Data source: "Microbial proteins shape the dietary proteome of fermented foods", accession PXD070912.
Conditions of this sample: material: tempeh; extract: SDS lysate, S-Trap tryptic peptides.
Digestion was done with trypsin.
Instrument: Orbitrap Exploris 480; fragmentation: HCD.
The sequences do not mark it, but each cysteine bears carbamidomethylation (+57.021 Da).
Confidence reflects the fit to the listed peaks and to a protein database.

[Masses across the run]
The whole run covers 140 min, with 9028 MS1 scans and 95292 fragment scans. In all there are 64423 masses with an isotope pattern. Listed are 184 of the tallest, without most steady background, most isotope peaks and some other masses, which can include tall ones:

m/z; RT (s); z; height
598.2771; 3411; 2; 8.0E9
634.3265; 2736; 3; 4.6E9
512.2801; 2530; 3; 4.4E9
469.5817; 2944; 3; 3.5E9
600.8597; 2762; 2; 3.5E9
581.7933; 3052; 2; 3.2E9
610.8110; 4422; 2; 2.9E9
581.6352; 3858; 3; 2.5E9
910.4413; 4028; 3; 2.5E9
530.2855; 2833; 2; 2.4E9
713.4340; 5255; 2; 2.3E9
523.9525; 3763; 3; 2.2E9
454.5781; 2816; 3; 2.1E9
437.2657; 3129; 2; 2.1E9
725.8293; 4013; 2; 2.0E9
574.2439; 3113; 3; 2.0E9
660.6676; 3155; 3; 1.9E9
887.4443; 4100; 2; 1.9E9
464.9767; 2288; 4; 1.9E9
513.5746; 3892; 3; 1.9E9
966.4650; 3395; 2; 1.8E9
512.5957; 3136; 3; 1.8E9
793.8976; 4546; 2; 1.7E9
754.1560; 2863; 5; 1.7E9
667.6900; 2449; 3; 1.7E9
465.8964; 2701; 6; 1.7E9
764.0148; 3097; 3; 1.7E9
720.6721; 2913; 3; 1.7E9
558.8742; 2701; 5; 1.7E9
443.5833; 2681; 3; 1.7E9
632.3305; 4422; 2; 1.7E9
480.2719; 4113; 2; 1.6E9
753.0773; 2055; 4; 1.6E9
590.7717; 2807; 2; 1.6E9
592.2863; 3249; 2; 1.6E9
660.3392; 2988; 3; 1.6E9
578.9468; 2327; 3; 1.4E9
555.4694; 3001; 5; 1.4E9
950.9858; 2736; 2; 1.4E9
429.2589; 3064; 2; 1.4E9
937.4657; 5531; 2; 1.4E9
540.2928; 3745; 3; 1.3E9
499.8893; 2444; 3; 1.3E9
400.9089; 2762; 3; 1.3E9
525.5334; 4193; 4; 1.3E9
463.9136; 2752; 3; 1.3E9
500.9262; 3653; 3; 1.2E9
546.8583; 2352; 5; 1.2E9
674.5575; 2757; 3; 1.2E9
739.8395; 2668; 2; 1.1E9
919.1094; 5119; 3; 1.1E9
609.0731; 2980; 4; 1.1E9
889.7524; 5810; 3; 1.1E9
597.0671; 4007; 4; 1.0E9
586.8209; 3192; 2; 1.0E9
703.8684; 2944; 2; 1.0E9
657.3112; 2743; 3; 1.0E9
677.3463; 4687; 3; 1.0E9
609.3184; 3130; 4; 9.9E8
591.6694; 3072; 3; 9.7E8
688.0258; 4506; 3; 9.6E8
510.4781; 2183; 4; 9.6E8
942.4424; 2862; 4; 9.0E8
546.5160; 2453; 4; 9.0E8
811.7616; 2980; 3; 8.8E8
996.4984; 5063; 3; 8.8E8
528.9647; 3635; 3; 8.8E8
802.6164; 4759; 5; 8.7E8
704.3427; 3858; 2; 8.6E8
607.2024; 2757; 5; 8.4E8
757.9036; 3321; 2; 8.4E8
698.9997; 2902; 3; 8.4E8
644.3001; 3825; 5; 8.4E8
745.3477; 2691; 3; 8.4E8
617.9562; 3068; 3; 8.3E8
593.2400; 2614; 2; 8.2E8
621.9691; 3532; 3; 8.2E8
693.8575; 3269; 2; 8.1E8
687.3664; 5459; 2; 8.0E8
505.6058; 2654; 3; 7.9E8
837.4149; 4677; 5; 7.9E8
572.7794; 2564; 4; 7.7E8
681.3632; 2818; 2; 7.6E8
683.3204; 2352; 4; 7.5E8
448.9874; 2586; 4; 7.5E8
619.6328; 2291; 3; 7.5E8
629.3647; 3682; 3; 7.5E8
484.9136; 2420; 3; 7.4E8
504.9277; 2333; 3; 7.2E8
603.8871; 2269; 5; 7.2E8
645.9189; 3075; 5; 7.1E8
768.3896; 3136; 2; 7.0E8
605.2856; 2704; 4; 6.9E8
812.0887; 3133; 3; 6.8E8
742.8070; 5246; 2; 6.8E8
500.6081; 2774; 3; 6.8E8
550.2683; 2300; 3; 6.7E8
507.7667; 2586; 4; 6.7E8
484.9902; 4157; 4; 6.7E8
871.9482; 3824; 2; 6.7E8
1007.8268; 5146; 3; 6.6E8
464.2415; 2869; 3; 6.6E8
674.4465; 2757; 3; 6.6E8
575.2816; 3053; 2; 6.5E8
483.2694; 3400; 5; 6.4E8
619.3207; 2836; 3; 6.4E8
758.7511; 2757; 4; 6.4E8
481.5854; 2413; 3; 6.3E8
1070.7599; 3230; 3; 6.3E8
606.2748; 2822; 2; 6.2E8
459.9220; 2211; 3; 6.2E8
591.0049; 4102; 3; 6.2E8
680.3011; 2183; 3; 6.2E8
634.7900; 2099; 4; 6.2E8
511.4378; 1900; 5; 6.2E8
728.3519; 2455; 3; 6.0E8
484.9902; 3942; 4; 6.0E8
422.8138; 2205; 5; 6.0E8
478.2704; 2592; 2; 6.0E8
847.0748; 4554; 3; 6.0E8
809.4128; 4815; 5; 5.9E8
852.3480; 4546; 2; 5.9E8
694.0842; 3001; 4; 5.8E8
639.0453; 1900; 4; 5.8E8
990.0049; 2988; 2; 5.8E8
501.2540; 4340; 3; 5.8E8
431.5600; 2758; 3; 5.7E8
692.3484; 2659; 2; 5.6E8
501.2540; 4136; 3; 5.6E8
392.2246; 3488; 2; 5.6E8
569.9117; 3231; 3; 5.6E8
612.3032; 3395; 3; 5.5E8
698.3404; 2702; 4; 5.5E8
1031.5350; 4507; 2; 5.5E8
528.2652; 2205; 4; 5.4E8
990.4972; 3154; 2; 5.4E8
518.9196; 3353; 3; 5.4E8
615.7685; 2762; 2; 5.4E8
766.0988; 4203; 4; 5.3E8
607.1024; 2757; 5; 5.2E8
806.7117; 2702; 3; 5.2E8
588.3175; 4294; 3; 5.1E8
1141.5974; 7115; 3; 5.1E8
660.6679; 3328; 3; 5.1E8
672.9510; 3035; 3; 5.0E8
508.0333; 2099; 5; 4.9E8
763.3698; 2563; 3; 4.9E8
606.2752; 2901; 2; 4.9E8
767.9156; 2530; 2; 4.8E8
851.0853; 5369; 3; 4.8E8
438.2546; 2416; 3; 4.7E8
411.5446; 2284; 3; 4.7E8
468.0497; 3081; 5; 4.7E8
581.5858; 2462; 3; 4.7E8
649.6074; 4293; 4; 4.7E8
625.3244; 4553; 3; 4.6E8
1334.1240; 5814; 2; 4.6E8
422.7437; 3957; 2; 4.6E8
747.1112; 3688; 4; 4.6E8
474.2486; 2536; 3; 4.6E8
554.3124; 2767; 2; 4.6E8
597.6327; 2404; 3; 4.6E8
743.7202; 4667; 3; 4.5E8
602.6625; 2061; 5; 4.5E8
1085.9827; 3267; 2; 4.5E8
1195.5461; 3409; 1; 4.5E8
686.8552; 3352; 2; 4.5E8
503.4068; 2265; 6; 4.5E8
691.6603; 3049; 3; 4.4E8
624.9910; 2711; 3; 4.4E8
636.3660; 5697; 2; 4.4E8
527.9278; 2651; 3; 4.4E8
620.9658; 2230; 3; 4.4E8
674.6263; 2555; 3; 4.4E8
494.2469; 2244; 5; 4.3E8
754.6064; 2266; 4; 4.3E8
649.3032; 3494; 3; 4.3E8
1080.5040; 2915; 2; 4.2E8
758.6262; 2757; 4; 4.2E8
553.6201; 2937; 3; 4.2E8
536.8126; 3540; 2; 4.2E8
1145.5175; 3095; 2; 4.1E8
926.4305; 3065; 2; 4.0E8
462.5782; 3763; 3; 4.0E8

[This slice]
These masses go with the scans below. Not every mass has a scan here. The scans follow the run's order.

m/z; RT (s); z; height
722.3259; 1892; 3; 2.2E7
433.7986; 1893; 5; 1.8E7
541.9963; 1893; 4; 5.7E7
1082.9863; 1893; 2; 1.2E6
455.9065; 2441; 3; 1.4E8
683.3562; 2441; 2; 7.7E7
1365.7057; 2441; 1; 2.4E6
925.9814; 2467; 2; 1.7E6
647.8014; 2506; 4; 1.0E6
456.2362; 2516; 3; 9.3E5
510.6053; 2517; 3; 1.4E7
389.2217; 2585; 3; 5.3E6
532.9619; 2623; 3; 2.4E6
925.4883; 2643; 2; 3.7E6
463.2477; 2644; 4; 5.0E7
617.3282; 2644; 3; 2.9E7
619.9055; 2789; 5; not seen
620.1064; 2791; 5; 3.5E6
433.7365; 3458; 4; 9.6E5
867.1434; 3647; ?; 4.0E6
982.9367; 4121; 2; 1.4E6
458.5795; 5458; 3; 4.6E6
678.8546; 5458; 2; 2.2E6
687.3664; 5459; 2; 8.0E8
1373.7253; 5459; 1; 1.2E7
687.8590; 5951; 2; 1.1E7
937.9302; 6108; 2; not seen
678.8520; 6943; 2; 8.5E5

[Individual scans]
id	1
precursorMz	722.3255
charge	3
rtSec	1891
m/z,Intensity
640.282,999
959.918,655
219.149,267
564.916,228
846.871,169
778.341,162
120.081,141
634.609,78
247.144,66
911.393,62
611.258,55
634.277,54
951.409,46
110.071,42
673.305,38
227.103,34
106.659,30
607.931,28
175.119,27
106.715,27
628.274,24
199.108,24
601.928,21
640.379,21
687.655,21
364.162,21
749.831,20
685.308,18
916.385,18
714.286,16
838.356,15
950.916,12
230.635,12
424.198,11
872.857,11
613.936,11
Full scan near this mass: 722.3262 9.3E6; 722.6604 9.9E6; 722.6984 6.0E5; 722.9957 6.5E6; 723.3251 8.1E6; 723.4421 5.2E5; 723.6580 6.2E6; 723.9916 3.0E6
Assignments: y1 +R at 175.12; y3 2+ +RE at 230.64; y6 2+ +EEE at 424.20; y10 2+ at 685.31; y11 2+ +E at 749.83; y12 2+ +G at 778.34; y13 2+ +H at 846.87; y14 2+ +E at 911.39; y14 3+ at 607.93; y15 2+ +P at 959.92; y15 3+ at 640.28; y16 3+ +V at 673.31; b2 +FV at 247.14; y13-NH3 2+ at 838.36; y15-H2O 2+ at 950.92; y15-NH3 2+ at 951.41; a2 at 219.15; int. PE-CO at 199.11; int. PE at 227.10; int. PEH at 364.16; imm(H) at 110.07; imm(F) at 120.08
Possible sequences:
1. FVPEHGEQQHEEEERER, probability 99%

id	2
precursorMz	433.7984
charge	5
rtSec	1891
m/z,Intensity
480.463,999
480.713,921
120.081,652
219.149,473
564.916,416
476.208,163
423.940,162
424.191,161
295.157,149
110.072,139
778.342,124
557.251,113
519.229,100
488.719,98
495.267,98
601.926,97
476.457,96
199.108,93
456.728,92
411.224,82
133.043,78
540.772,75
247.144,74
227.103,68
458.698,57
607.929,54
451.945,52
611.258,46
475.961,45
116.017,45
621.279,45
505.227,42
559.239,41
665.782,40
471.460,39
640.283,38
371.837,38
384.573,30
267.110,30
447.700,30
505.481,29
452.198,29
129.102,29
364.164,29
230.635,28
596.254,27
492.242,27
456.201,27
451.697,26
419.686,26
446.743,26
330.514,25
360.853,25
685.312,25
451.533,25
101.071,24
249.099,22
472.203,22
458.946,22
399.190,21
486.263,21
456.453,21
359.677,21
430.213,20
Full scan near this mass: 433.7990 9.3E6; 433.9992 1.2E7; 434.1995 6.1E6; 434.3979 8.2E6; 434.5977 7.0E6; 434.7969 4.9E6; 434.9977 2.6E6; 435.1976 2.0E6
Same neutral mass as scan 1, at another charge and at about the same time. Shared peaks include that scan's b2, y3 2+, y10 2+, y12 2+, y14 3+ and y15 3+.
Assignments: y3 2+ +RER at 230.64; y4 2+ +E at 295.16; y5 2+ +E at 359.68; y7 2+ +EE at 488.72; y8 2+ +H at 557.25; y8 3+ at 371.84; y9 2+ +Q at 621.28; y10 2+ +Q at 685.31; y12 2+ +GE at 778.34; y12 3+ at 519.23; y13 3+ +H at 564.92; y14 3+ +E at 607.93; y15 3+ +P at 640.28; y15 5+ at 384.57; b2 +FV at 247.14; a2 at 219.15; int. PE-CO at 199.11; int. PE at 227.10; int. EH-H2O at 249.10; int. EH at 267.11; int. PEH at 364.16; imm(Q) at 101.07; imm(H) at 110.07; imm(F) at 120.08
Possible sequences:
1. FVPEHGEQQHEEEERER, probability 99%

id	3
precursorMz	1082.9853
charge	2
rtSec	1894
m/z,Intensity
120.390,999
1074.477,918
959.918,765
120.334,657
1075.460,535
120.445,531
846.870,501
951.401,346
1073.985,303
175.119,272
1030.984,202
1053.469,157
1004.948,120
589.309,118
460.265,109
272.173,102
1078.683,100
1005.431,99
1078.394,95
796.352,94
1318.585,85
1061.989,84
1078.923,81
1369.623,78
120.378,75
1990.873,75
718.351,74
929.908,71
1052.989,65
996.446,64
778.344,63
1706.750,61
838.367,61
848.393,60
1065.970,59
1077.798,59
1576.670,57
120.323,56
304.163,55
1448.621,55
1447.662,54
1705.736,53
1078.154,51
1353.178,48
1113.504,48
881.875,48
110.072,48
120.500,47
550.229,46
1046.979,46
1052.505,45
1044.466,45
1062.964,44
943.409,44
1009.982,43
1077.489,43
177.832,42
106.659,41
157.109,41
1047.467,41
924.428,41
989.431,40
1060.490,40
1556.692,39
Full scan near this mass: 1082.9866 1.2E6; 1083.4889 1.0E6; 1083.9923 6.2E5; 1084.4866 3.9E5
The same neutral mass as scan 1, in a different charge state and at about the same time. Shared peaks include that scan's y1, y12 2+, y13 2+ and y15 2+.
Assignments: y1 +R at 175.12; y2 +E at 304.16; y3 +R at 460.27; y4 +E at 589.31; y5 +E at 718.35; y8 +HEE at 1113.50; y10 +QQ at 1369.62; y12 2+ +GE at 778.34; y13 2+ +H at 846.87; y15 2+ +PE at 959.92; b7 at 796.35; b8 +Q at 924.43; b11 +QHE at 1318.59; b13 +EE at 1576.67; b14 +E at 1705.74; b16 +RE at 1990.87; y1-H2O at 157.11; y13-NH3 2+ at 838.37; y15-NH3 2+ at 951.40; parent-H2O 2+ at 1073.99; parent-NH3 2+ at 1074.48; int. PEHGE at 550.23; imm(H) at 110.07; b14 iso1 at 1706.75
Possible sequences:
1. FVPEHGEQQHEEEERER, probability 99%

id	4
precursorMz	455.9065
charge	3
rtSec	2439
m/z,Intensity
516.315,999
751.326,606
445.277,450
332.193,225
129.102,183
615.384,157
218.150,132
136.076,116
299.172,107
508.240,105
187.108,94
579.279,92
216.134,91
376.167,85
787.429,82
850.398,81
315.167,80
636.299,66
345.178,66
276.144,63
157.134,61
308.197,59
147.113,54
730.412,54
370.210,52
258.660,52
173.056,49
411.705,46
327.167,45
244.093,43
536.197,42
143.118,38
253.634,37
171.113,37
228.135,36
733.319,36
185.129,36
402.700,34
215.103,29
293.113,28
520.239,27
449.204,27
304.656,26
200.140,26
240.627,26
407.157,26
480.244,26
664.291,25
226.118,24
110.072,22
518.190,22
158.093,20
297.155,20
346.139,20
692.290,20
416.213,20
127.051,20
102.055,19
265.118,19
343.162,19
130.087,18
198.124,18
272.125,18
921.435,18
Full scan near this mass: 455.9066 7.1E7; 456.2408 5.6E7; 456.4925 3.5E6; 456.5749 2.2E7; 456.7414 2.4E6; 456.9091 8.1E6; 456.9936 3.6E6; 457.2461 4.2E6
Assignments: y1 +K at 147.11; y2 +A at 218.15; y3 +N at 332.19; y4 +L at 445.28; y5 +A at 516.32; y5 2+ at 258.66; y6 +V at 615.38; y6 2+ at 308.20; y7 +D at 730.41; y8 +G at 787.43; b2 +SK at 216.13; b3 +E at 345.18; b4 +Y at 508.24; b5 +A at 579.28; b6 +G at 636.30; b7 +D at 751.33; b7 2+ at 376.17; b8 +V at 850.40; b9 +A at 921.44; y1-H2O at 129.10; y1-NH3 at 130.09; y2-H2O at 200.14; y3-NH3 at 315.17; b2-H2O at 198.12; b3-H2O at 327.17; b7-H2O at 733.32; a4 at 480.24; int. VA-CO at 143.12; int. AL-CO at 157.13; int. VA at 171.11; int. GD at 173.06; int. AL at 185.13; int. DV-CO at 187.11; int. DV at 215.10; int. LN at 228.14; int. AGD at 244.09; int. EY-CO at 265.12; int. GDV at 272.13; int. EY at 293.11; int. ALN at 299.17; int. AGDV at 343.16; int. ALNA at 370.21; int. YAGD at 407.16; imm(E) at 102.06; imm(Y) at 136.08
Possible sequences:
1. SKEYAGDVALNAK, probability 99%

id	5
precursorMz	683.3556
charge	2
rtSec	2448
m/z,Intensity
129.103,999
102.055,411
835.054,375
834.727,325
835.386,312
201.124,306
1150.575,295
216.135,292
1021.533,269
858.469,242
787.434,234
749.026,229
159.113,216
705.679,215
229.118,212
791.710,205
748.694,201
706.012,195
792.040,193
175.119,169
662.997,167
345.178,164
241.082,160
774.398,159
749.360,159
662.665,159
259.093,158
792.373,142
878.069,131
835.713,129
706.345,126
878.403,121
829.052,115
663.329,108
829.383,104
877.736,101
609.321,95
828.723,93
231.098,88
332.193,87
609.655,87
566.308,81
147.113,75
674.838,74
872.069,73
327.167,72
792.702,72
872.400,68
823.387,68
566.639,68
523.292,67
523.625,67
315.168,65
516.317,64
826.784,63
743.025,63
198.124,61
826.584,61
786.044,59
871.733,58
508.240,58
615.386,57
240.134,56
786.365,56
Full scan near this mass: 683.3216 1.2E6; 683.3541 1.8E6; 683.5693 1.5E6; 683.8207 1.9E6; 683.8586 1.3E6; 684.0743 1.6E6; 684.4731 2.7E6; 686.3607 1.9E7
The same neutral mass as scan 4, at another charge and at about the same time. Shared peaks include scan 4's b2, b3, b4, y1, y3, y5, y6 and y8.
Assignments: y1 +K at 147.11; y3 +NA at 332.19; y5 +AL at 516.32; y6 +V at 615.39; y8 +GD at 787.43; y9 +A at 858.47; y10 +Y at 1021.53; y11 +E at 1150.58; b2 +SK at 216.14; b3 +E at 345.18; b4 +Y at 508.24; y1-H2O at 129.10; y2-NH3 at 201.12; y3-NH3 at 315.17; b2-H2O at 198.12; b3-H2O at 327.17; parent-NH3 2+ at 674.84; imm(E) at 102.06
Possible sequences:
1. SKEYAGDVALNAK, probability 99%

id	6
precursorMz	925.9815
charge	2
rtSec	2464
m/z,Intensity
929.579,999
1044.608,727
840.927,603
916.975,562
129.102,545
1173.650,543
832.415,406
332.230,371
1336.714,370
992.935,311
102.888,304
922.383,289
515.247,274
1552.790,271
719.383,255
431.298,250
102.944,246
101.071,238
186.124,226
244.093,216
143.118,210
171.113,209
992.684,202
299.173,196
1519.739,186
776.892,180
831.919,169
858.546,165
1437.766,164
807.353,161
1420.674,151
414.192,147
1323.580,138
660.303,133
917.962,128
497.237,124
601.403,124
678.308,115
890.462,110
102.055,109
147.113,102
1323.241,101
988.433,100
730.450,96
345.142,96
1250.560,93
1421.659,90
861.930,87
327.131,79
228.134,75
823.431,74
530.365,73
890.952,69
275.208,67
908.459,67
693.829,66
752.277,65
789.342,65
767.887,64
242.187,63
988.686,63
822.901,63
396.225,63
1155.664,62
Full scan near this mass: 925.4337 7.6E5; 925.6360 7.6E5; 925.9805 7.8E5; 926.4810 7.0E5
Assignments: y1 +K at 147.11; y2 +K at 275.21; y3 +G at 332.23; y4 +V at 431.30; y5 +V at 530.37; y6 +A at 601.40; y7 +E at 730.45; y8 +K at 858.55; y9 +A at 929.58; y10 +N[Deamidated] at 1044.61; y11 +E at 1173.65; y12 +Y at 1336.71; y13 +T at 1437.77; y13 2+ at 719.38; y14 +D at 1552.79; y14 2+ at 776.89; y15 2+ +Q at 840.93; y16 2+ +V at 890.46; b2 +AV at 171.11; b3 +Q at 299.17; b5 +DT at 515.25; b6 +Y at 678.31; b7 +E at 807.35; b8 +N[Deamidated] at 922.38; b11 +AKE at 1250.56; b13 +AV at 1420.67; b14 +V at 1519.74; y1-H2O at 129.10; y14-H2O 2+ at 767.89; y15-H2O 2+ at 831.92; y15-NH3 2+ at 832.42; b5-H2O at 497.24; b6-H2O at 660.30; b7-H2O at 789.34; a2 at 143.12; parent-H2O 2+ at 916.98; int. GK at 186.12; int. VQ at 228.13; int. QD at 244.09; int. QDT-H2O at 327.13; int. QDT at 345.14; imm(Q) at 101.07; imm(E) at 102.06
Possible sequences:
1. AVQDTYEN[Deamidated]AKEAVVGKK, probability 99%

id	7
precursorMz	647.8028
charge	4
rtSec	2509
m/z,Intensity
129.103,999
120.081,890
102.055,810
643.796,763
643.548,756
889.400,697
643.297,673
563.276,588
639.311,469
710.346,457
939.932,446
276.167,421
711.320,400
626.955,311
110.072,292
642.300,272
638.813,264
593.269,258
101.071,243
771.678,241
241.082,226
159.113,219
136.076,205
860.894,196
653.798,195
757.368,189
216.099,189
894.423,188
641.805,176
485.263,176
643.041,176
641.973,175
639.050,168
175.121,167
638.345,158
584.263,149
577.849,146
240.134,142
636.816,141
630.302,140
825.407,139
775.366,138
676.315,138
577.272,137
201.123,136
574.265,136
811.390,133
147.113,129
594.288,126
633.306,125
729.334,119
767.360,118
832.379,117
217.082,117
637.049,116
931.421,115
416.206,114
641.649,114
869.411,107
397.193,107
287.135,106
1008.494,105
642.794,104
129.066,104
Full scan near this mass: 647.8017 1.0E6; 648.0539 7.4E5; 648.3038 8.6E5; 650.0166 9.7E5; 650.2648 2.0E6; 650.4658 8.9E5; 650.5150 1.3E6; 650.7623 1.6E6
Assignments: y1 +R at 175.12; y2 +T at 276.17; y10 2+ at 653.80; y11 2+ +D at 711.32; y12 2+ +K at 775.37; y13 2+ +N at 832.38; y14 2+ +G at 860.89; y14 3+ at 574.27; y15 2+ +G at 889.40; y15 3+ at 593.27; y16 2+ +T at 939.93; y16 3+ at 626.96; b4 at 416.21; b5 +F at 563.28; b6 +F at 710.35; b7 +T at 811.39; b12 2+ at 641.81; b20 3+ at 771.68; y16-NH3 2+ at 931.42; b7-H2O 2+ at 397.19; b15-H2O 2+ at 825.41; parent-H2O 4+ at 643.30; parent-NH3 4+ at 643.55; int. TGG at 216.10; imm(Q) at 101.07; imm(E) at 102.06; imm(F) at 120.08; parent-NH3 4+ iso1 at 643.80
Possible sequences:
1. RAMGFFTGGNKDQTREEEEETR, probability 99%

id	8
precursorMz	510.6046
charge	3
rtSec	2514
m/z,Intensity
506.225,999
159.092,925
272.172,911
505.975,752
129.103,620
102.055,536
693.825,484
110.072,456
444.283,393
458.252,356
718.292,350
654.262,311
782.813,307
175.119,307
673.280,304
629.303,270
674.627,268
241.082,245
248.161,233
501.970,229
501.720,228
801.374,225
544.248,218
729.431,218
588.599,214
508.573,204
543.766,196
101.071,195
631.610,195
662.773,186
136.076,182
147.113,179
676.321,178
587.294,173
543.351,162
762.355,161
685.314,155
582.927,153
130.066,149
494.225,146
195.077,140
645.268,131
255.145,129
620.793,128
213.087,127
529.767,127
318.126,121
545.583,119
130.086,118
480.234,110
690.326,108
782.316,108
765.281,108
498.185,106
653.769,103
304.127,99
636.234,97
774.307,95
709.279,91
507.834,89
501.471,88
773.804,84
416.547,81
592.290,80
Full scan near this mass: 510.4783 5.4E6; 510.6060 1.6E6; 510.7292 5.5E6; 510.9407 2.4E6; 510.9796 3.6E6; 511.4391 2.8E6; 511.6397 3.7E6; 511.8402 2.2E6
Assignments: y1 +K at 147.11; y2 +T at 248.16; y4 +PV at 444.28; y5 +V at 543.35; y6 +W at 729.43; b5 at 673.28; b6 +K at 801.37; b8 2+ +WV at 543.77; b9 2+ +P at 592.29; y1-H2O at 129.10; y1-NH3 at 130.09; imm(E) at 102.06; imm(W) at 159.09
Possible sequences:
1. REEEEKWVPVTK, probability 99%

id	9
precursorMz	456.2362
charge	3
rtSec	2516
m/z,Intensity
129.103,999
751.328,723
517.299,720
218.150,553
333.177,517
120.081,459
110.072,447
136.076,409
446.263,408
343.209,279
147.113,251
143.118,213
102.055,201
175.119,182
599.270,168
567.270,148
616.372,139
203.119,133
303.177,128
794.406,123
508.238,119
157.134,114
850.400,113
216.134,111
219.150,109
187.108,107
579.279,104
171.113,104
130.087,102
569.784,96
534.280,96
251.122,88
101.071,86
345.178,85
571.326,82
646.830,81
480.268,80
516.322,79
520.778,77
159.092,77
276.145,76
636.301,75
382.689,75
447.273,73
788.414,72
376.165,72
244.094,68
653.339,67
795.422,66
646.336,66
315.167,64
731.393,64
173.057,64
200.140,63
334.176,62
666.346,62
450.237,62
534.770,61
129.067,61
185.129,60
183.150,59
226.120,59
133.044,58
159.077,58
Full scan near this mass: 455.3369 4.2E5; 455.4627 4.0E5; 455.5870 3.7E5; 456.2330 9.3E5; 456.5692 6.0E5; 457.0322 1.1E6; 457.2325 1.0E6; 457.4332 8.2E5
Compared with scan 4, this peptide measures about 0.99 Da heavier. Recurring here: that scan's b4, b5, b6, b7, b7 2+, b8, y1 and y2. Moved by the same mass: scan 4's y3 to 333.18, y4 to 446.26, y5 to 517.30, y6 to 616.37, y7 to 731.39.
Assignments: y1 +K at 147.11; y2 +A at 218.15; y3 +N[Deamidated] at 333.18; y4 +L at 446.26; y5 +A at 517.30; y6 +V at 616.37; y7 +D at 731.39; y8 +G at 788.41; b2 +SK at 216.13; b3 +E at 345.18; b4 +Y at 508.24; b5 +A at 579.28; b6 +G at 636.30; b7 +D at 751.33; b7 2+ at 376.17; b8 +V at 850.40; y1-H2O at 129.10; y1-NH3 at 130.09; y2-H2O at 200.14; y3-H2O at 315.17; parent-H2O 3+ at 450.24; int. AG-CO at 101.07; int. AG at 129.07; int. VA-CO at 143.12; int. AL-CO at 157.13; int. VA at 171.11; int. GD at 173.06; int. AL at 185.13; int. AGD at 244.09; imm(E) at 102.06; imm(Y) at 136.08
Possible sequences:
1. SKEYAGDVALN[Deamidated]AK, probability 99%

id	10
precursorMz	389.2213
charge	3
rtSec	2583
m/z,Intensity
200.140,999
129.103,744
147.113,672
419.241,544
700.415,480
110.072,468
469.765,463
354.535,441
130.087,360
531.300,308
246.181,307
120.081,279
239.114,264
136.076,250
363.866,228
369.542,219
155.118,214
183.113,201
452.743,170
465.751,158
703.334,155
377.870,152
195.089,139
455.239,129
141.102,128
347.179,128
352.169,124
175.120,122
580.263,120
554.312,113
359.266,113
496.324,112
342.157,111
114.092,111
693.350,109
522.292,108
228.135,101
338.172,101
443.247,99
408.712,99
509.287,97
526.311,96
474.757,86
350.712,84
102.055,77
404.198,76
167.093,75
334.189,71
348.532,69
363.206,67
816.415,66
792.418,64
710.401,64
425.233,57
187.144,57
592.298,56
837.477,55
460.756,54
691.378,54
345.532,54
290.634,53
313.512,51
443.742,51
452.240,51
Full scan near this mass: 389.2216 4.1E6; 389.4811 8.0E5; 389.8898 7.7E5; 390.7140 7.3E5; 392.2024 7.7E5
Assignments: y1 +K at 147.11; y2 +V at 246.18; y3 +L at 359.27; y4 +H at 496.32; y6 +GF at 700.42; y6 2+ at 350.71; y7 +H at 837.48; y7 2+ at 419.24; y8 2+ +T at 469.77; y8 3+ at 313.51; y9 2+ +I at 526.31; b2 +NI at 228.14; b7 2+ at 404.20; y1-H2O at 129.10; y1-NH3 at 130.09; y8-H2O 2+ at 460.76; a2 at 200.14; int. HG-CO at 167.09; int. HG at 195.09; int. TH at 239.11; int. HGF at 342.16; int. GFHL at 455.24; imm(H) at 110.07; imm(F) at 120.08
Possible sequences:
1. NITHGFHLVK, probability 99%

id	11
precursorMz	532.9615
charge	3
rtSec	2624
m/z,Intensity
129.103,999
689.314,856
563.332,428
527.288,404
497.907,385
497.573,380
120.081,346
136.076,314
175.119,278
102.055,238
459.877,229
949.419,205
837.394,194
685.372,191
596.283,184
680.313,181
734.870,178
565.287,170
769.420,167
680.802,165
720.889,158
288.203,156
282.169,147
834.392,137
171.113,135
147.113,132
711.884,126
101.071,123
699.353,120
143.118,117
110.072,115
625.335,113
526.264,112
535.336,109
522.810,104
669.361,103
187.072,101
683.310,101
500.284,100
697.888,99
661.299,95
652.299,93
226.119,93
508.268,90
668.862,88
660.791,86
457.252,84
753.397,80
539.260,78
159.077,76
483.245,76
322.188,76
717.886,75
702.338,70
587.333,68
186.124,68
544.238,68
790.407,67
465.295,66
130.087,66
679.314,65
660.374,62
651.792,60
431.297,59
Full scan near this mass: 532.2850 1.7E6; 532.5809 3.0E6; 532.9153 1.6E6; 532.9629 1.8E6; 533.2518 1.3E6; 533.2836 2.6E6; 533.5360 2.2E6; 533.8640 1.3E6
Assignments: y1 +R at 175.12; y5 at 679.31; y11 2+ at 685.37; y11 3+ at 457.25; y12 2+ +A at 720.89; b5 at 535.34; b12 2+ at 711.88; parent-NH3 3+ at 527.29; imm(E) at 102.06; imm(F) at 120.08
Possible sequences:
1. RAPPLLNRNFNER, probability 90%

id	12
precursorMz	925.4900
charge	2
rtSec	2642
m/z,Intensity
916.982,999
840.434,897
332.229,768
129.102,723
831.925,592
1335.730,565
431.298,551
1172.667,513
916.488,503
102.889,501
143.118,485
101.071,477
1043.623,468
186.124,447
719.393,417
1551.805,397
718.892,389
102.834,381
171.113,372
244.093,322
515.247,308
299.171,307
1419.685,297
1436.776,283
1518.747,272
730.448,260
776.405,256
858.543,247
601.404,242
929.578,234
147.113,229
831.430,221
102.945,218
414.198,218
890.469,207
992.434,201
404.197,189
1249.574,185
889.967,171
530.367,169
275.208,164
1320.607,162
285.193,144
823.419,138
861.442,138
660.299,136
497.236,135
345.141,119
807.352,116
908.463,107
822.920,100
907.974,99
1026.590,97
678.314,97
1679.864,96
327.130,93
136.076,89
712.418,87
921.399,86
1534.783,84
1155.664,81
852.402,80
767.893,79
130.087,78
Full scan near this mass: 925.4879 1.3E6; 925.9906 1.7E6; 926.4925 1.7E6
Compared with scan 6, this peptide measures about 0.98 Da lighter. The peaks in common include scan 6's y2, y3, y4, y5, y6, y7, y8 and y9. Shifted by that mass: scan 6's b8 to 921.40, b11 to 1249.57, b13 to 1419.69, b14 to 1518.75, y10 to 1043.62.
Assignments: y1 +K at 147.11; y2 +K at 275.21; y3 +G at 332.23; y4 +V at 431.30; y5 +V at 530.37; y6 +A at 601.40; y7 +E at 730.45; y8 +K at 858.54; y9 +A at 929.58; y10 +N at 1043.62; y11 +E at 1172.67; y12 +Y at 1335.73; y13 +T at 1436.78; y13 2+ at 718.89; y14 +D at 1551.81; y14 2+ at 776.41; y15 +Q at 1679.86; y15 2+ at 840.43; y16 2+ +V at 889.97; b2 +AV at 171.11; b3 +Q at 299.17; b4 +D at 414.20; b5 +T at 515.25; b6 +Y at 678.31; b7 +E at 807.35; b8 +N at 921.40; b9 +A at 992.43; b11 +KE at 1249.57; b12 +A at 1320.61; b13 +V at 1419.69; b14 +V at 1518.75; y1-H2O at 129.10; y1-NH3 at 130.09; y10-NH3 at 1026.59; y14-NH3 at 1534.78; y14-NH3 2+ at 767.89; y15-H2O 2+ at 831.43; y15-NH3 2+ at 831.93; b5-H2O at 497.24; b6-H2O at 660.30; a2 at 143.12; parent-H2O 2+ at 916.49; parent-NH3 2+ at 916.98; int. GK at 186.12; int. QD at 244.09; int. VGK at 285.19; int. QDT-H2O at 327.13; int. QDT at 345.14; imm(Q) at 101.07; imm(Y) at 136.08; y13 2+ iso1 at 719.39; y16 2+ iso1 at 890.47
Possible sequences:
1. AVQDTYENAKEAVVGKK, probability 99%

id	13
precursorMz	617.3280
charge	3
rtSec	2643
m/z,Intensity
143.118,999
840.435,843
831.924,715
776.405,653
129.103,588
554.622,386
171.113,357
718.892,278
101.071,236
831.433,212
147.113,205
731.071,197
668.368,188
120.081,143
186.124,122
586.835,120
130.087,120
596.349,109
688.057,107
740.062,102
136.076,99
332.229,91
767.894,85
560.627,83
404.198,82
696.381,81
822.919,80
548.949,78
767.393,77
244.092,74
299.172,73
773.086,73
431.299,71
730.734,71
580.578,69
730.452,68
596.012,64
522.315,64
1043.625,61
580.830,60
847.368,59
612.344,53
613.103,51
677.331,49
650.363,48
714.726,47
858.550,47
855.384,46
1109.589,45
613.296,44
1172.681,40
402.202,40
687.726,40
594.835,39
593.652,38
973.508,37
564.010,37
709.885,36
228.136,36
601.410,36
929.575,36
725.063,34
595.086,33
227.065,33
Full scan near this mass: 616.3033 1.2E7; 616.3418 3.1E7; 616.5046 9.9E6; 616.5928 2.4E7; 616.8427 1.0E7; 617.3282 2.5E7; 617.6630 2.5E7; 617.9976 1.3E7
Same neutral mass as scan 12, in a different charge state and at about the same time. Shared peaks include that scan's y6, y7, y8, y9, y10, y13 2+, y14 2+ and y15 2+.
Assignments: y1 +K at 147.11; y3 +GK at 332.23; y4 +V at 431.30; y6 +AV at 601.41; y7 +E at 730.45; y8 +K at 858.55; y9 +A at 929.58; y10 +N at 1043.63; y10 2+ at 522.32; y11 2+ +E at 586.84; y12 2+ +Y at 668.37; y13 2+ +T at 718.89; y14 2+ +D at 776.41; y15 2+ +Q at 840.44; y15 3+ at 560.63; y16 3+ +V at 593.65; b2 +AV at 171.11; b3 +Q at 299.17; y1-H2O at 129.10; y1-NH3 at 130.09; y13-H2O 2+ at 709.89; y14-H2O 2+ at 767.39; y14-NH3 2+ at 767.89; y15-H2O 2+ at 831.43; y15-NH3 2+ at 831.92; a2 at 143.12; int. GK at 186.12; int. VQ at 228.14; int. QD at 244.09; imm(Q) at 101.07; imm(Y) at 136.08
Possible sequences:
1. AVQDTYENAKEAVVGKK, probability 99%

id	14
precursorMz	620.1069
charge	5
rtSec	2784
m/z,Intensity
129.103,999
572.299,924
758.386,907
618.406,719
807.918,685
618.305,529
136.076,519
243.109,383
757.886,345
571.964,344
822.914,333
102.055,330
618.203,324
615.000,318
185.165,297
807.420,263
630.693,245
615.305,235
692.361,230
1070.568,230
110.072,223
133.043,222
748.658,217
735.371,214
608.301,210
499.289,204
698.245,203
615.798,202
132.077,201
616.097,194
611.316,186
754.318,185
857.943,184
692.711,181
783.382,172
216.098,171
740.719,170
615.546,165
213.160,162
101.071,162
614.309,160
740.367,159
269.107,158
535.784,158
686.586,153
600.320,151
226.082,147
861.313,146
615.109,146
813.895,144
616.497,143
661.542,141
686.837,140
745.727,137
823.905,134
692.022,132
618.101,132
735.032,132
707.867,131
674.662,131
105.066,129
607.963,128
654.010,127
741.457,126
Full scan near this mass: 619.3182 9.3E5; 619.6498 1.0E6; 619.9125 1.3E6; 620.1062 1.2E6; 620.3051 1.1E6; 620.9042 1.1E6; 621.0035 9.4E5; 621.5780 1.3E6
Assignments: none made
Possible sequences: no peptide assigned

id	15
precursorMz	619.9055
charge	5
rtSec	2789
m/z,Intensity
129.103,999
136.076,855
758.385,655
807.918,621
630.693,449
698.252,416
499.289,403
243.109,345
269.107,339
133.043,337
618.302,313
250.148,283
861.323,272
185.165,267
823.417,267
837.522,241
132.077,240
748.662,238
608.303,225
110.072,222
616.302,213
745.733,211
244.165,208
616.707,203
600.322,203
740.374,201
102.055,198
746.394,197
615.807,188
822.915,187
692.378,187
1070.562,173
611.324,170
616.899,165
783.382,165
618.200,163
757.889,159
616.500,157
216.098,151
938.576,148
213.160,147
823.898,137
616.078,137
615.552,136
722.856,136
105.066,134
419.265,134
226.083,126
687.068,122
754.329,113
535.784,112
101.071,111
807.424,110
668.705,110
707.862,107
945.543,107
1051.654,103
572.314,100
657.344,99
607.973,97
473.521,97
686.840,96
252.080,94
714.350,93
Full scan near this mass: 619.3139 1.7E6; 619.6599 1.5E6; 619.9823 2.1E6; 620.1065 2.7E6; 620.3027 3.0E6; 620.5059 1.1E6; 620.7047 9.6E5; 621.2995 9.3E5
Assignments: y2 +PK at 244.17; y5 +PSA at 499.29; y5 2+ at 250.15; y8 +PLK at 837.52; y8 2+ at 419.27; y9 +T at 938.58; y10 +I at 1051.65; y17 2+ at 945.54; y17 3+ at 630.69; y18 3+ +N at 668.71; y19 3+ +A at 692.38; y20 3+ +C at 745.73; b2 +MH at 269.11; b6 at 698.25; b7 +Y at 861.32; y1-H2O at 129.10; parent-H2O 5+ at 616.30; parent-NH3 5+ at 616.50; imm(Q) at 101.07; imm(H) at 110.07; imm(C(cam)) at 133.04; imm(Y) at 136.08
Possible sequences:
1. MHADQDYCANPQKYNHAITPLKPSAPK, probability 90%

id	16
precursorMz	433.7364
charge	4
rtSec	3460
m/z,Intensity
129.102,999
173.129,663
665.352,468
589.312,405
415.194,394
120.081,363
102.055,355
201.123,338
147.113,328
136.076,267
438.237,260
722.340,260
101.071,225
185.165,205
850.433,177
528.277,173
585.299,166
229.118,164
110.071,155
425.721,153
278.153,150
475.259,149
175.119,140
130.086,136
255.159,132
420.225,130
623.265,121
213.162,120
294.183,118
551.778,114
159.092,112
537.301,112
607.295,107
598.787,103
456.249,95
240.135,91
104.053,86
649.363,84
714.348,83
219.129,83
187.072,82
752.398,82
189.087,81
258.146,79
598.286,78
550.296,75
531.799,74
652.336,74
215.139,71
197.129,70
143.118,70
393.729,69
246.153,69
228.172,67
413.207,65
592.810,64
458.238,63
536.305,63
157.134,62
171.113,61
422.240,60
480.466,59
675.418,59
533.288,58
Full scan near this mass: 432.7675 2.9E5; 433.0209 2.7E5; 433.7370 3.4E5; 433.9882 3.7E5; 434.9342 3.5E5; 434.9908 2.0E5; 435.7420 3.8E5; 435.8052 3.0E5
Assignments: y1 +K at 147.11; y2 +M at 278.15; y5 +TDE at 623.27; y6 +V at 722.34; y7 +K at 850.43; y7 2+ at 425.72; y8 2+ +V at 475.26; y9 2+ +L at 531.80; y10 2+ +D at 589.31; b2 +EK at 258.15; b4 +PT at 456.25; y1-H2O at 129.10; y1-NH3 at 130.09; b2-H2O at 240.14; b4-H2O at 438.24; b5-H2O at 537.30; b6-H2O at 652.34; a1 at 102.06; int. PTVD at 413.21; imm(M) at 104.05
Possible sequences:
1. EKPTVDLVKVTDEMK, probability 99%

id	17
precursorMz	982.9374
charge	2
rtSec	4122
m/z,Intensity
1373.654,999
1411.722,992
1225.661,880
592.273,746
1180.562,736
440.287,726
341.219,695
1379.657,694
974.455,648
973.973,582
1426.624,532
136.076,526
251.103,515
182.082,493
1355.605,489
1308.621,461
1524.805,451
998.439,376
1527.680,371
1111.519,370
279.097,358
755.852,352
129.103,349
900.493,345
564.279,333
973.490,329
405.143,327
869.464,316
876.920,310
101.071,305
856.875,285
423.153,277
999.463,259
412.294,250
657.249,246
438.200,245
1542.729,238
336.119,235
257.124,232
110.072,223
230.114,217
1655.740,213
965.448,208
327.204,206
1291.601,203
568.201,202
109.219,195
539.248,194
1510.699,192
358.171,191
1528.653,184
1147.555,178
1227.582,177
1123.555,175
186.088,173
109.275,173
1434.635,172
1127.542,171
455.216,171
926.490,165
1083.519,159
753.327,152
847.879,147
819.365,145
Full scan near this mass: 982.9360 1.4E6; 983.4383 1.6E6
Assignments: y1 +Y at 182.08; y4 +QGA at 438.20; y5 +T at 539.25; y10 at 1123.56; y11 +G at 1180.56; y12 +Q at 1308.62; y13 +A at 1379.66; y14 +Y at 1542.73; b2 +DY at 279.10; b3 +G at 336.12; b4 +S at 423.15; b6 +YA at 657.25; b9 +QGR at 998.44; b10 +I at 1111.52; b12 +N[Deamidated]E at 1355.61; b13 +A at 1426.62; b14 +T at 1527.68; b15 +Q at 1655.74; b16 2+ +G at 856.88; y6-H2O at 592.27; y12-NH3 at 1291.60; b4-H2O at 405.14; b5-H2O at 568.20; b15-H2O 2+ at 819.37; b16-H2O 2+ at 847.88; a2 at 251.10; a10 at 1083.52; int. QG at 186.09; int. TQ at 230.11; int. AQG at 257.12; int. ATQG at 358.17; imm(Q) at 101.07; imm(Y) at 136.08
Possible sequences:
1. DYGSYAQGRIN[Deamidated]EATQGAY, probability 90%

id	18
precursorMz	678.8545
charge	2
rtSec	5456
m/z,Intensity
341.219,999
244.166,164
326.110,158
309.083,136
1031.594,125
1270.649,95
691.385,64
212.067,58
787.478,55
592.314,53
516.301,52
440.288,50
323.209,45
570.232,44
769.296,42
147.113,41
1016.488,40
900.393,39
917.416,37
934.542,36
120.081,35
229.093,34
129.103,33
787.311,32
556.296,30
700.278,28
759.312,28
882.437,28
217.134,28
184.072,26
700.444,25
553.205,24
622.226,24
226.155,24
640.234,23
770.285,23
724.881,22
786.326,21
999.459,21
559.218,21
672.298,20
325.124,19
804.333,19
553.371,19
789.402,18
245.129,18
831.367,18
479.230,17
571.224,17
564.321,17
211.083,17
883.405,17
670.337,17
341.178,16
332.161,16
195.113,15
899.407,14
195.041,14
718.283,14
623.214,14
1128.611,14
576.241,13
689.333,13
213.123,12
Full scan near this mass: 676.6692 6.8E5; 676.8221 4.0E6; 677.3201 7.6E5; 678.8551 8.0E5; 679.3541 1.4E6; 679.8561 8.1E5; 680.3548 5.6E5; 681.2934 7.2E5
Assignments: y1 +K at 147.11; y2 +P at 244.17; y3 +P at 341.22; y4 +V at 440.29; y5 +L at 553.37; y6 +F at 700.44; y7 +S at 787.48; y8 +F at 934.54; y9 +P at 1031.59; y9 2+ at 516.30; y10 +N[Ammonia-loss] at 1128.61; b2 +NN at 229.09; b3 +N[Ammonia-loss] at 326.11; b5 +PF at 570.23; b7 +SF at 804.33; b8 +L at 917.42; b9 +V at 1016.49; y1-H2O at 129.10; y2-H2O at 226.16; y3-H2O at 323.21; y10-NH3 2+ at 556.30; b2-H2O at 211.08; b2-NH3 at 212.07; b3-NH3 at 309.08; b5-NH3 at 553.21; b6-NH3 at 640.23; b7-H2O at 786.33; b7-NH3 at 787.31; b8-H2O at 899.41; b8-NH3 at 900.39; b9-NH3 at 999.46; parent-NH3 2+ at 670.34; int. PP at 195.11; int. PF-CO at 217.13; int. PF at 245.13; int. PFS at 332.16; int. PFSF at 479.23; int. PFSFL at 592.31; int. PFSFLV at 691.39; imm(F) at 120.08
Possible sequences:
1. NNN[Ammonia-loss]PFSFLVPPK, probability 60%
2. N[Ammonia-loss]NNPFSFLVPPK, probability 5%
3. NN[Ammonia-loss]NPFSFLVPPK, probability 5%
Same sequence; the site is what is uncertain.

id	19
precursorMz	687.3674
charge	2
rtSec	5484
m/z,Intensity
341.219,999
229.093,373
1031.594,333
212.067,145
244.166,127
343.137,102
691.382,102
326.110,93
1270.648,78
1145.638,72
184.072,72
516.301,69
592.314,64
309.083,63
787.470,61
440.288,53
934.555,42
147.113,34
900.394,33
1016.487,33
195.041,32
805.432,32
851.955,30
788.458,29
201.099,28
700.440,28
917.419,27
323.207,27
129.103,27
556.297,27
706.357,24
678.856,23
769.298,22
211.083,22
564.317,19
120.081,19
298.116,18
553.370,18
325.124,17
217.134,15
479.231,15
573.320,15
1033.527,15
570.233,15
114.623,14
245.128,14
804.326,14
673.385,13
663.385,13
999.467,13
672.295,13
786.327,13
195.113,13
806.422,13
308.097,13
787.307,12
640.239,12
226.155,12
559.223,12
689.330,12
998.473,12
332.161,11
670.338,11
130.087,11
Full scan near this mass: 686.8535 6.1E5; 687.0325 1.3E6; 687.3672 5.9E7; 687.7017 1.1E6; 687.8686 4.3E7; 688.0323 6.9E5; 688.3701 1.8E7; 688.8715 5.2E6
Assignments: y1 +K at 147.11; y2 +P at 244.17; y3 +P at 341.22; y4 +V at 440.29; y5 +L at 553.37; y6 +F at 700.44; y7 +S at 787.47; y9 +PF at 1031.59; y9 2+ at 516.30; y10 +N at 1145.64; y10 2+ at 573.32; b2 +NN at 229.09; b3 +N at 343.14; y1-H2O at 129.10; y1-NH3 at 130.09; y2-H2O at 226.16; y3-H2O at 323.21; y10-H2O 2+ at 564.32; b2-H2O at 211.08; b2-NH3 at 212.07; b3-H2O at 325.12; b3-NH3 at 326.11; b5-NH3 at 570.23; b7-NH3 at 804.33; b8-NH3 at 917.42; b9-NH3 at 1016.49; a2 at 201.10; parent-NH3 2+ at 678.86; int. PP at 195.11; int. PF-CO at 217.13; int. PF at 245.13; int. PFS at 332.16; int. PFSF at 479.23; int. PFSFL at 592.31; int. PFSFLV at 691.38; imm(F) at 120.08
Possible sequences:
1. NNNPFSFLVPPK, probability 99%

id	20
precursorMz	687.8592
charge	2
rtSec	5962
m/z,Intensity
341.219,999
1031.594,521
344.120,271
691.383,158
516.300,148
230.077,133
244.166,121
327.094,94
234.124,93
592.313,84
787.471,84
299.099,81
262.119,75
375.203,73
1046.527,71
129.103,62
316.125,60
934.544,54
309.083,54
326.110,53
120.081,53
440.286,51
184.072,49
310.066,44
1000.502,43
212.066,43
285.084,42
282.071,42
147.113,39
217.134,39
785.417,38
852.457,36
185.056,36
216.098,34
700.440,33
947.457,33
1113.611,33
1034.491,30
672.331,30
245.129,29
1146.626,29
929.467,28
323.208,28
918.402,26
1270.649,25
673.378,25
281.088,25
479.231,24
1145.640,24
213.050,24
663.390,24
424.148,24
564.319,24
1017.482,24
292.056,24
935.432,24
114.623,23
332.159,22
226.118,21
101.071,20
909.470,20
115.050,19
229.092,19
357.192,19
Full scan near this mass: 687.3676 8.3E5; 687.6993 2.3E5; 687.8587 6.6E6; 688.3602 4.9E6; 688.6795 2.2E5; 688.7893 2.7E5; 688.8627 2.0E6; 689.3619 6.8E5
Relative to scan 19, this peptide measures about 0.98 Da heavier. Recurring here: scan 19's y2, y3, y4, y6, y7, y9, y9 2+ and y10. Shifted by that mass: scan 19's b2 to 230.08, b3 to 344.12.
Assignments: y1 +K at 147.11; y2 +P at 244.17; y3 +P at 341.22; y4 +V at 440.29; y6 +FL at 700.44; y7 +S at 787.47; y8 +F at 934.54; y9 +P at 1031.59; y9 2+ at 516.30; y10 +N at 1145.64; b2 +NN[Deamidated] at 230.08; b3 +N at 344.12; b8 at 935.43; b9 +V at 1034.49; y1-H2O at 129.10; y3-H2O at 323.21; y10-H2O 2+ at 564.32; b2-H2O at 212.07; b2-NH3 at 213.05; b3-H2O at 326.11; b3-NH3 at 327.09; b4-NH3 at 424.15; b8-NH3 at 918.40; a3 at 316.13; int. PF-CO at 217.13; int. PF at 245.13; int. PFS at 332.16; int. PFSF at 479.23; int. PFSFL at 592.31; int. PFSFLV at 691.38; imm(F) at 120.08
Possible sequences:
1. NN[Deamidated]NPFSFLVPPK, probability 95%

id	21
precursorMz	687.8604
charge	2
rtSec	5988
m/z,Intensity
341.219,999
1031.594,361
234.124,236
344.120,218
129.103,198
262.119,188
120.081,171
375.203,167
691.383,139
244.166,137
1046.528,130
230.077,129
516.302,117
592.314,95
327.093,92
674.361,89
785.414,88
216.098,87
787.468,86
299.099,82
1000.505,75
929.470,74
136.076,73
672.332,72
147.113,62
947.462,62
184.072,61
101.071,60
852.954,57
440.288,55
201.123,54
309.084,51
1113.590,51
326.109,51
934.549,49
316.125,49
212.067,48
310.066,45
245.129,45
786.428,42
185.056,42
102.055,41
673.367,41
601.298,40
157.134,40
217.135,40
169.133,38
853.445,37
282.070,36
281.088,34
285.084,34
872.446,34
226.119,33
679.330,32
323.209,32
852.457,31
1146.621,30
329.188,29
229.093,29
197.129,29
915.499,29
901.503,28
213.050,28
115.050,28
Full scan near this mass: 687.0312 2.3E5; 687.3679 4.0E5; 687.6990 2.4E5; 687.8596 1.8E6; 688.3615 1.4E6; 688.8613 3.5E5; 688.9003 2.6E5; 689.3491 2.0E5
Same precursor as scan 20 and at about the same time. The peaks in common include that scan's y1, y2, y3, y4, y7, y8, y9 and y9 2+.
Assignments: y1 +K at 147.11; y2 +P at 244.17; y3 +P at 341.22; y4 +V at 440.29; y7 +SFL at 787.47; y8 +F at 934.55; y9 +P at 1031.59; y9 2+ at 516.30; b2 +NN[Deamidated] at 230.08; b3 +N at 344.12; y1-H2O at 129.10; y3-H2O at 323.21; b2-H2O at 212.07; b2-NH3 at 213.05; b3-H2O at 326.11; b3-NH3 at 327.09; a3 at 316.13; int. VP-CO at 169.13; int. VP at 197.13; int. PF-CO at 217.14; int. PF at 245.13; int. PFSFL at 592.31; int. PFSFLV at 691.38; imm(F) at 120.08
Possible sequences:
1. NN[Deamidated]NPFSFLVPPK, probability 60%
2. N[Deamidated]NNPFSFLVPPK, probability 20%
3. NNN[Deamidated]PFSFLVPPK, probability 20%
Same sequence; the site is what is uncertain.

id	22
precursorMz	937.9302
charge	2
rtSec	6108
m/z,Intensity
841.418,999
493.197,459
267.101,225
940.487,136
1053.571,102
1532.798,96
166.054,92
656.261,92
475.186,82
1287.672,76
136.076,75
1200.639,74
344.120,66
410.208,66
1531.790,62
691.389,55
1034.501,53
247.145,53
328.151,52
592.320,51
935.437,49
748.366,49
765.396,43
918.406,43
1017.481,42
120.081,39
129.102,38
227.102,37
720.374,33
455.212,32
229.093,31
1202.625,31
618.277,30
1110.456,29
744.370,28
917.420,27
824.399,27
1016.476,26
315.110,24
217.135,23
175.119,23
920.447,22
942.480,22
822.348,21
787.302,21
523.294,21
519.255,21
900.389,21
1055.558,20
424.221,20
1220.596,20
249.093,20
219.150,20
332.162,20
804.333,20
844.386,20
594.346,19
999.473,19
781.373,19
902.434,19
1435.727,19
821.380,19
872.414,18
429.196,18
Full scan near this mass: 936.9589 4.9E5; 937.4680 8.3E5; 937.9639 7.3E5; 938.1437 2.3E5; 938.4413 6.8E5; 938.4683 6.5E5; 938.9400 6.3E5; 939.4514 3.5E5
Assignments: y1 +M[Oxidation] at 166.05; y2 +T at 267.10; y4 +PE at 493.20; y5 +Y at 656.26; b2 +VF at 247.15; b3 +Y at 410.21; b4 +L at 523.29; b7 +AGN at 765.40; y2-H2O at 249.09; y4-CH4SO at 429.20; y4-H2O at 475.19; b7-NH3 at 748.37; a2 at 219.15; int. PET at 328.15; int. FYL at 424.22; int. PDIE at 455.21; int. PDIEY at 618.28; imm(F) at 120.08; imm(Y) at 136.08
Possible sequences:
1. VFYLAGNPDIEYPETM[Oxidation], probability 99%

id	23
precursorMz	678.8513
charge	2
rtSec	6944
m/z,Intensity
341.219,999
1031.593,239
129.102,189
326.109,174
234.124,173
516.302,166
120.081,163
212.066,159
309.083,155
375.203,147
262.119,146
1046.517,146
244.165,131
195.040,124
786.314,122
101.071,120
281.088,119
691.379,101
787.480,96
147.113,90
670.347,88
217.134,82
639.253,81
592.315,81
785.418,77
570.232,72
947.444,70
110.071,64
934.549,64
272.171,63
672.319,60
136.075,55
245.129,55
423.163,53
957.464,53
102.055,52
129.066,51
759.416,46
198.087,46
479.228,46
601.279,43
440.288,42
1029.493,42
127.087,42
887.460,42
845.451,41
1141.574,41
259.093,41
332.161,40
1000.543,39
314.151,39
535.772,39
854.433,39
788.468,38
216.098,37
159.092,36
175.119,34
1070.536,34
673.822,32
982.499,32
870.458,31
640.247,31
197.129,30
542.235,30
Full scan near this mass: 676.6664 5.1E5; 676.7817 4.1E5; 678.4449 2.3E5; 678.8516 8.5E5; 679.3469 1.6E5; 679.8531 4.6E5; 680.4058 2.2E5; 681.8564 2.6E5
Assignments: y1 +K at 147.11; y2 +P at 244.17; y3 +P at 341.22; y4 +V at 440.29; y7 +SFL at 787.48; y8 +F at 934.55; y9 +P at 1031.59; y9 2+ at 516.30; b2 +N[Ammonia-loss]N at 212.07; b3 +N at 326.11; b4 +P at 423.16; b5 +F at 570.23; y1-H2O at 129.10; b2-NH3 at 195.04; b3-NH3 at 309.08; b6-H2O at 639.25; b7-H2O at 786.31; a5 at 542.24; parent-NH3 2+ at 670.35; int. VP at 197.13; int. PF-CO at 217.13; int. PF at 245.13; int. PFS-H2O at 314.15; int. PFS at 332.16; int. PFSF at 479.23; int. PFSFL at 592.32; int. PFSFLV at 691.38; imm(F) at 120.08
Possible sequences:
1. N[Ammonia-loss]NNPFSFLVPPK, probability 35%
2. NN[Ammonia-loss]NPFSFLVPPK, probability 35%
Same sequence; the site is what is uncertain.

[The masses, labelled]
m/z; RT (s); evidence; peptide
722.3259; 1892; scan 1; FVPEHGEQQHEEEERER
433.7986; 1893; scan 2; FVPEHGEQQHEEEERER
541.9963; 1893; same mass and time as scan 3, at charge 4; FVPEHGEQQHEEEERER
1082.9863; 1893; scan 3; FVPEHGEQQHEEEERER
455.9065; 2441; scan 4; SKEYAGDVALNAK
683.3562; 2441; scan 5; SKEYAGDVALNAK
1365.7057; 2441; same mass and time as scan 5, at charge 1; SKEYAGDVALNAK
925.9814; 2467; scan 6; AVQDTYEN[Deamidated]AKEAVVGKK
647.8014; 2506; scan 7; RAMGFFTGGNKDQTREEEEETR
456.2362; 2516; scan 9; SKEYAGDVALN[Deamidated]AK
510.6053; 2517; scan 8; REEEEKWVPVTK
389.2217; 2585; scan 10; NITHGFHLVK
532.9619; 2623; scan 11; RAPPLLNRNFNER
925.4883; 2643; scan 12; AVQDTYENAKEAVVGKK
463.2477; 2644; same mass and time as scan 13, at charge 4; AVQDTYENAKEAVVGKK
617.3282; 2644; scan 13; AVQDTYENAKEAVVGKK
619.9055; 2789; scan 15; MHADQDYCANPQKYNHAITPLKPSAPK
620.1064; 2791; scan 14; unknown
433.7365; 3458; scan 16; EKPTVDLVKVTDEMK
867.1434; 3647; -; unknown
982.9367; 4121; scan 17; DYGSYAQGRIN[Deamidated]EATQGAY
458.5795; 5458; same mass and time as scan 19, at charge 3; NNNPFSFLVPPK
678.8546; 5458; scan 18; NNN[Ammonia-loss]PFSFLVPPK (uncertain)
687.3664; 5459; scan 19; NNNPFSFLVPPK
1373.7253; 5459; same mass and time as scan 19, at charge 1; NNNPFSFLVPPK
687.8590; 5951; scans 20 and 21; NN[Deamidated]NPFSFLVPPK
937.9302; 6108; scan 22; VFYLAGNPDIEYPETM[Oxidation]
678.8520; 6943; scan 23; N[Ammonia-loss]NNPFSFLVPPK (only a guess)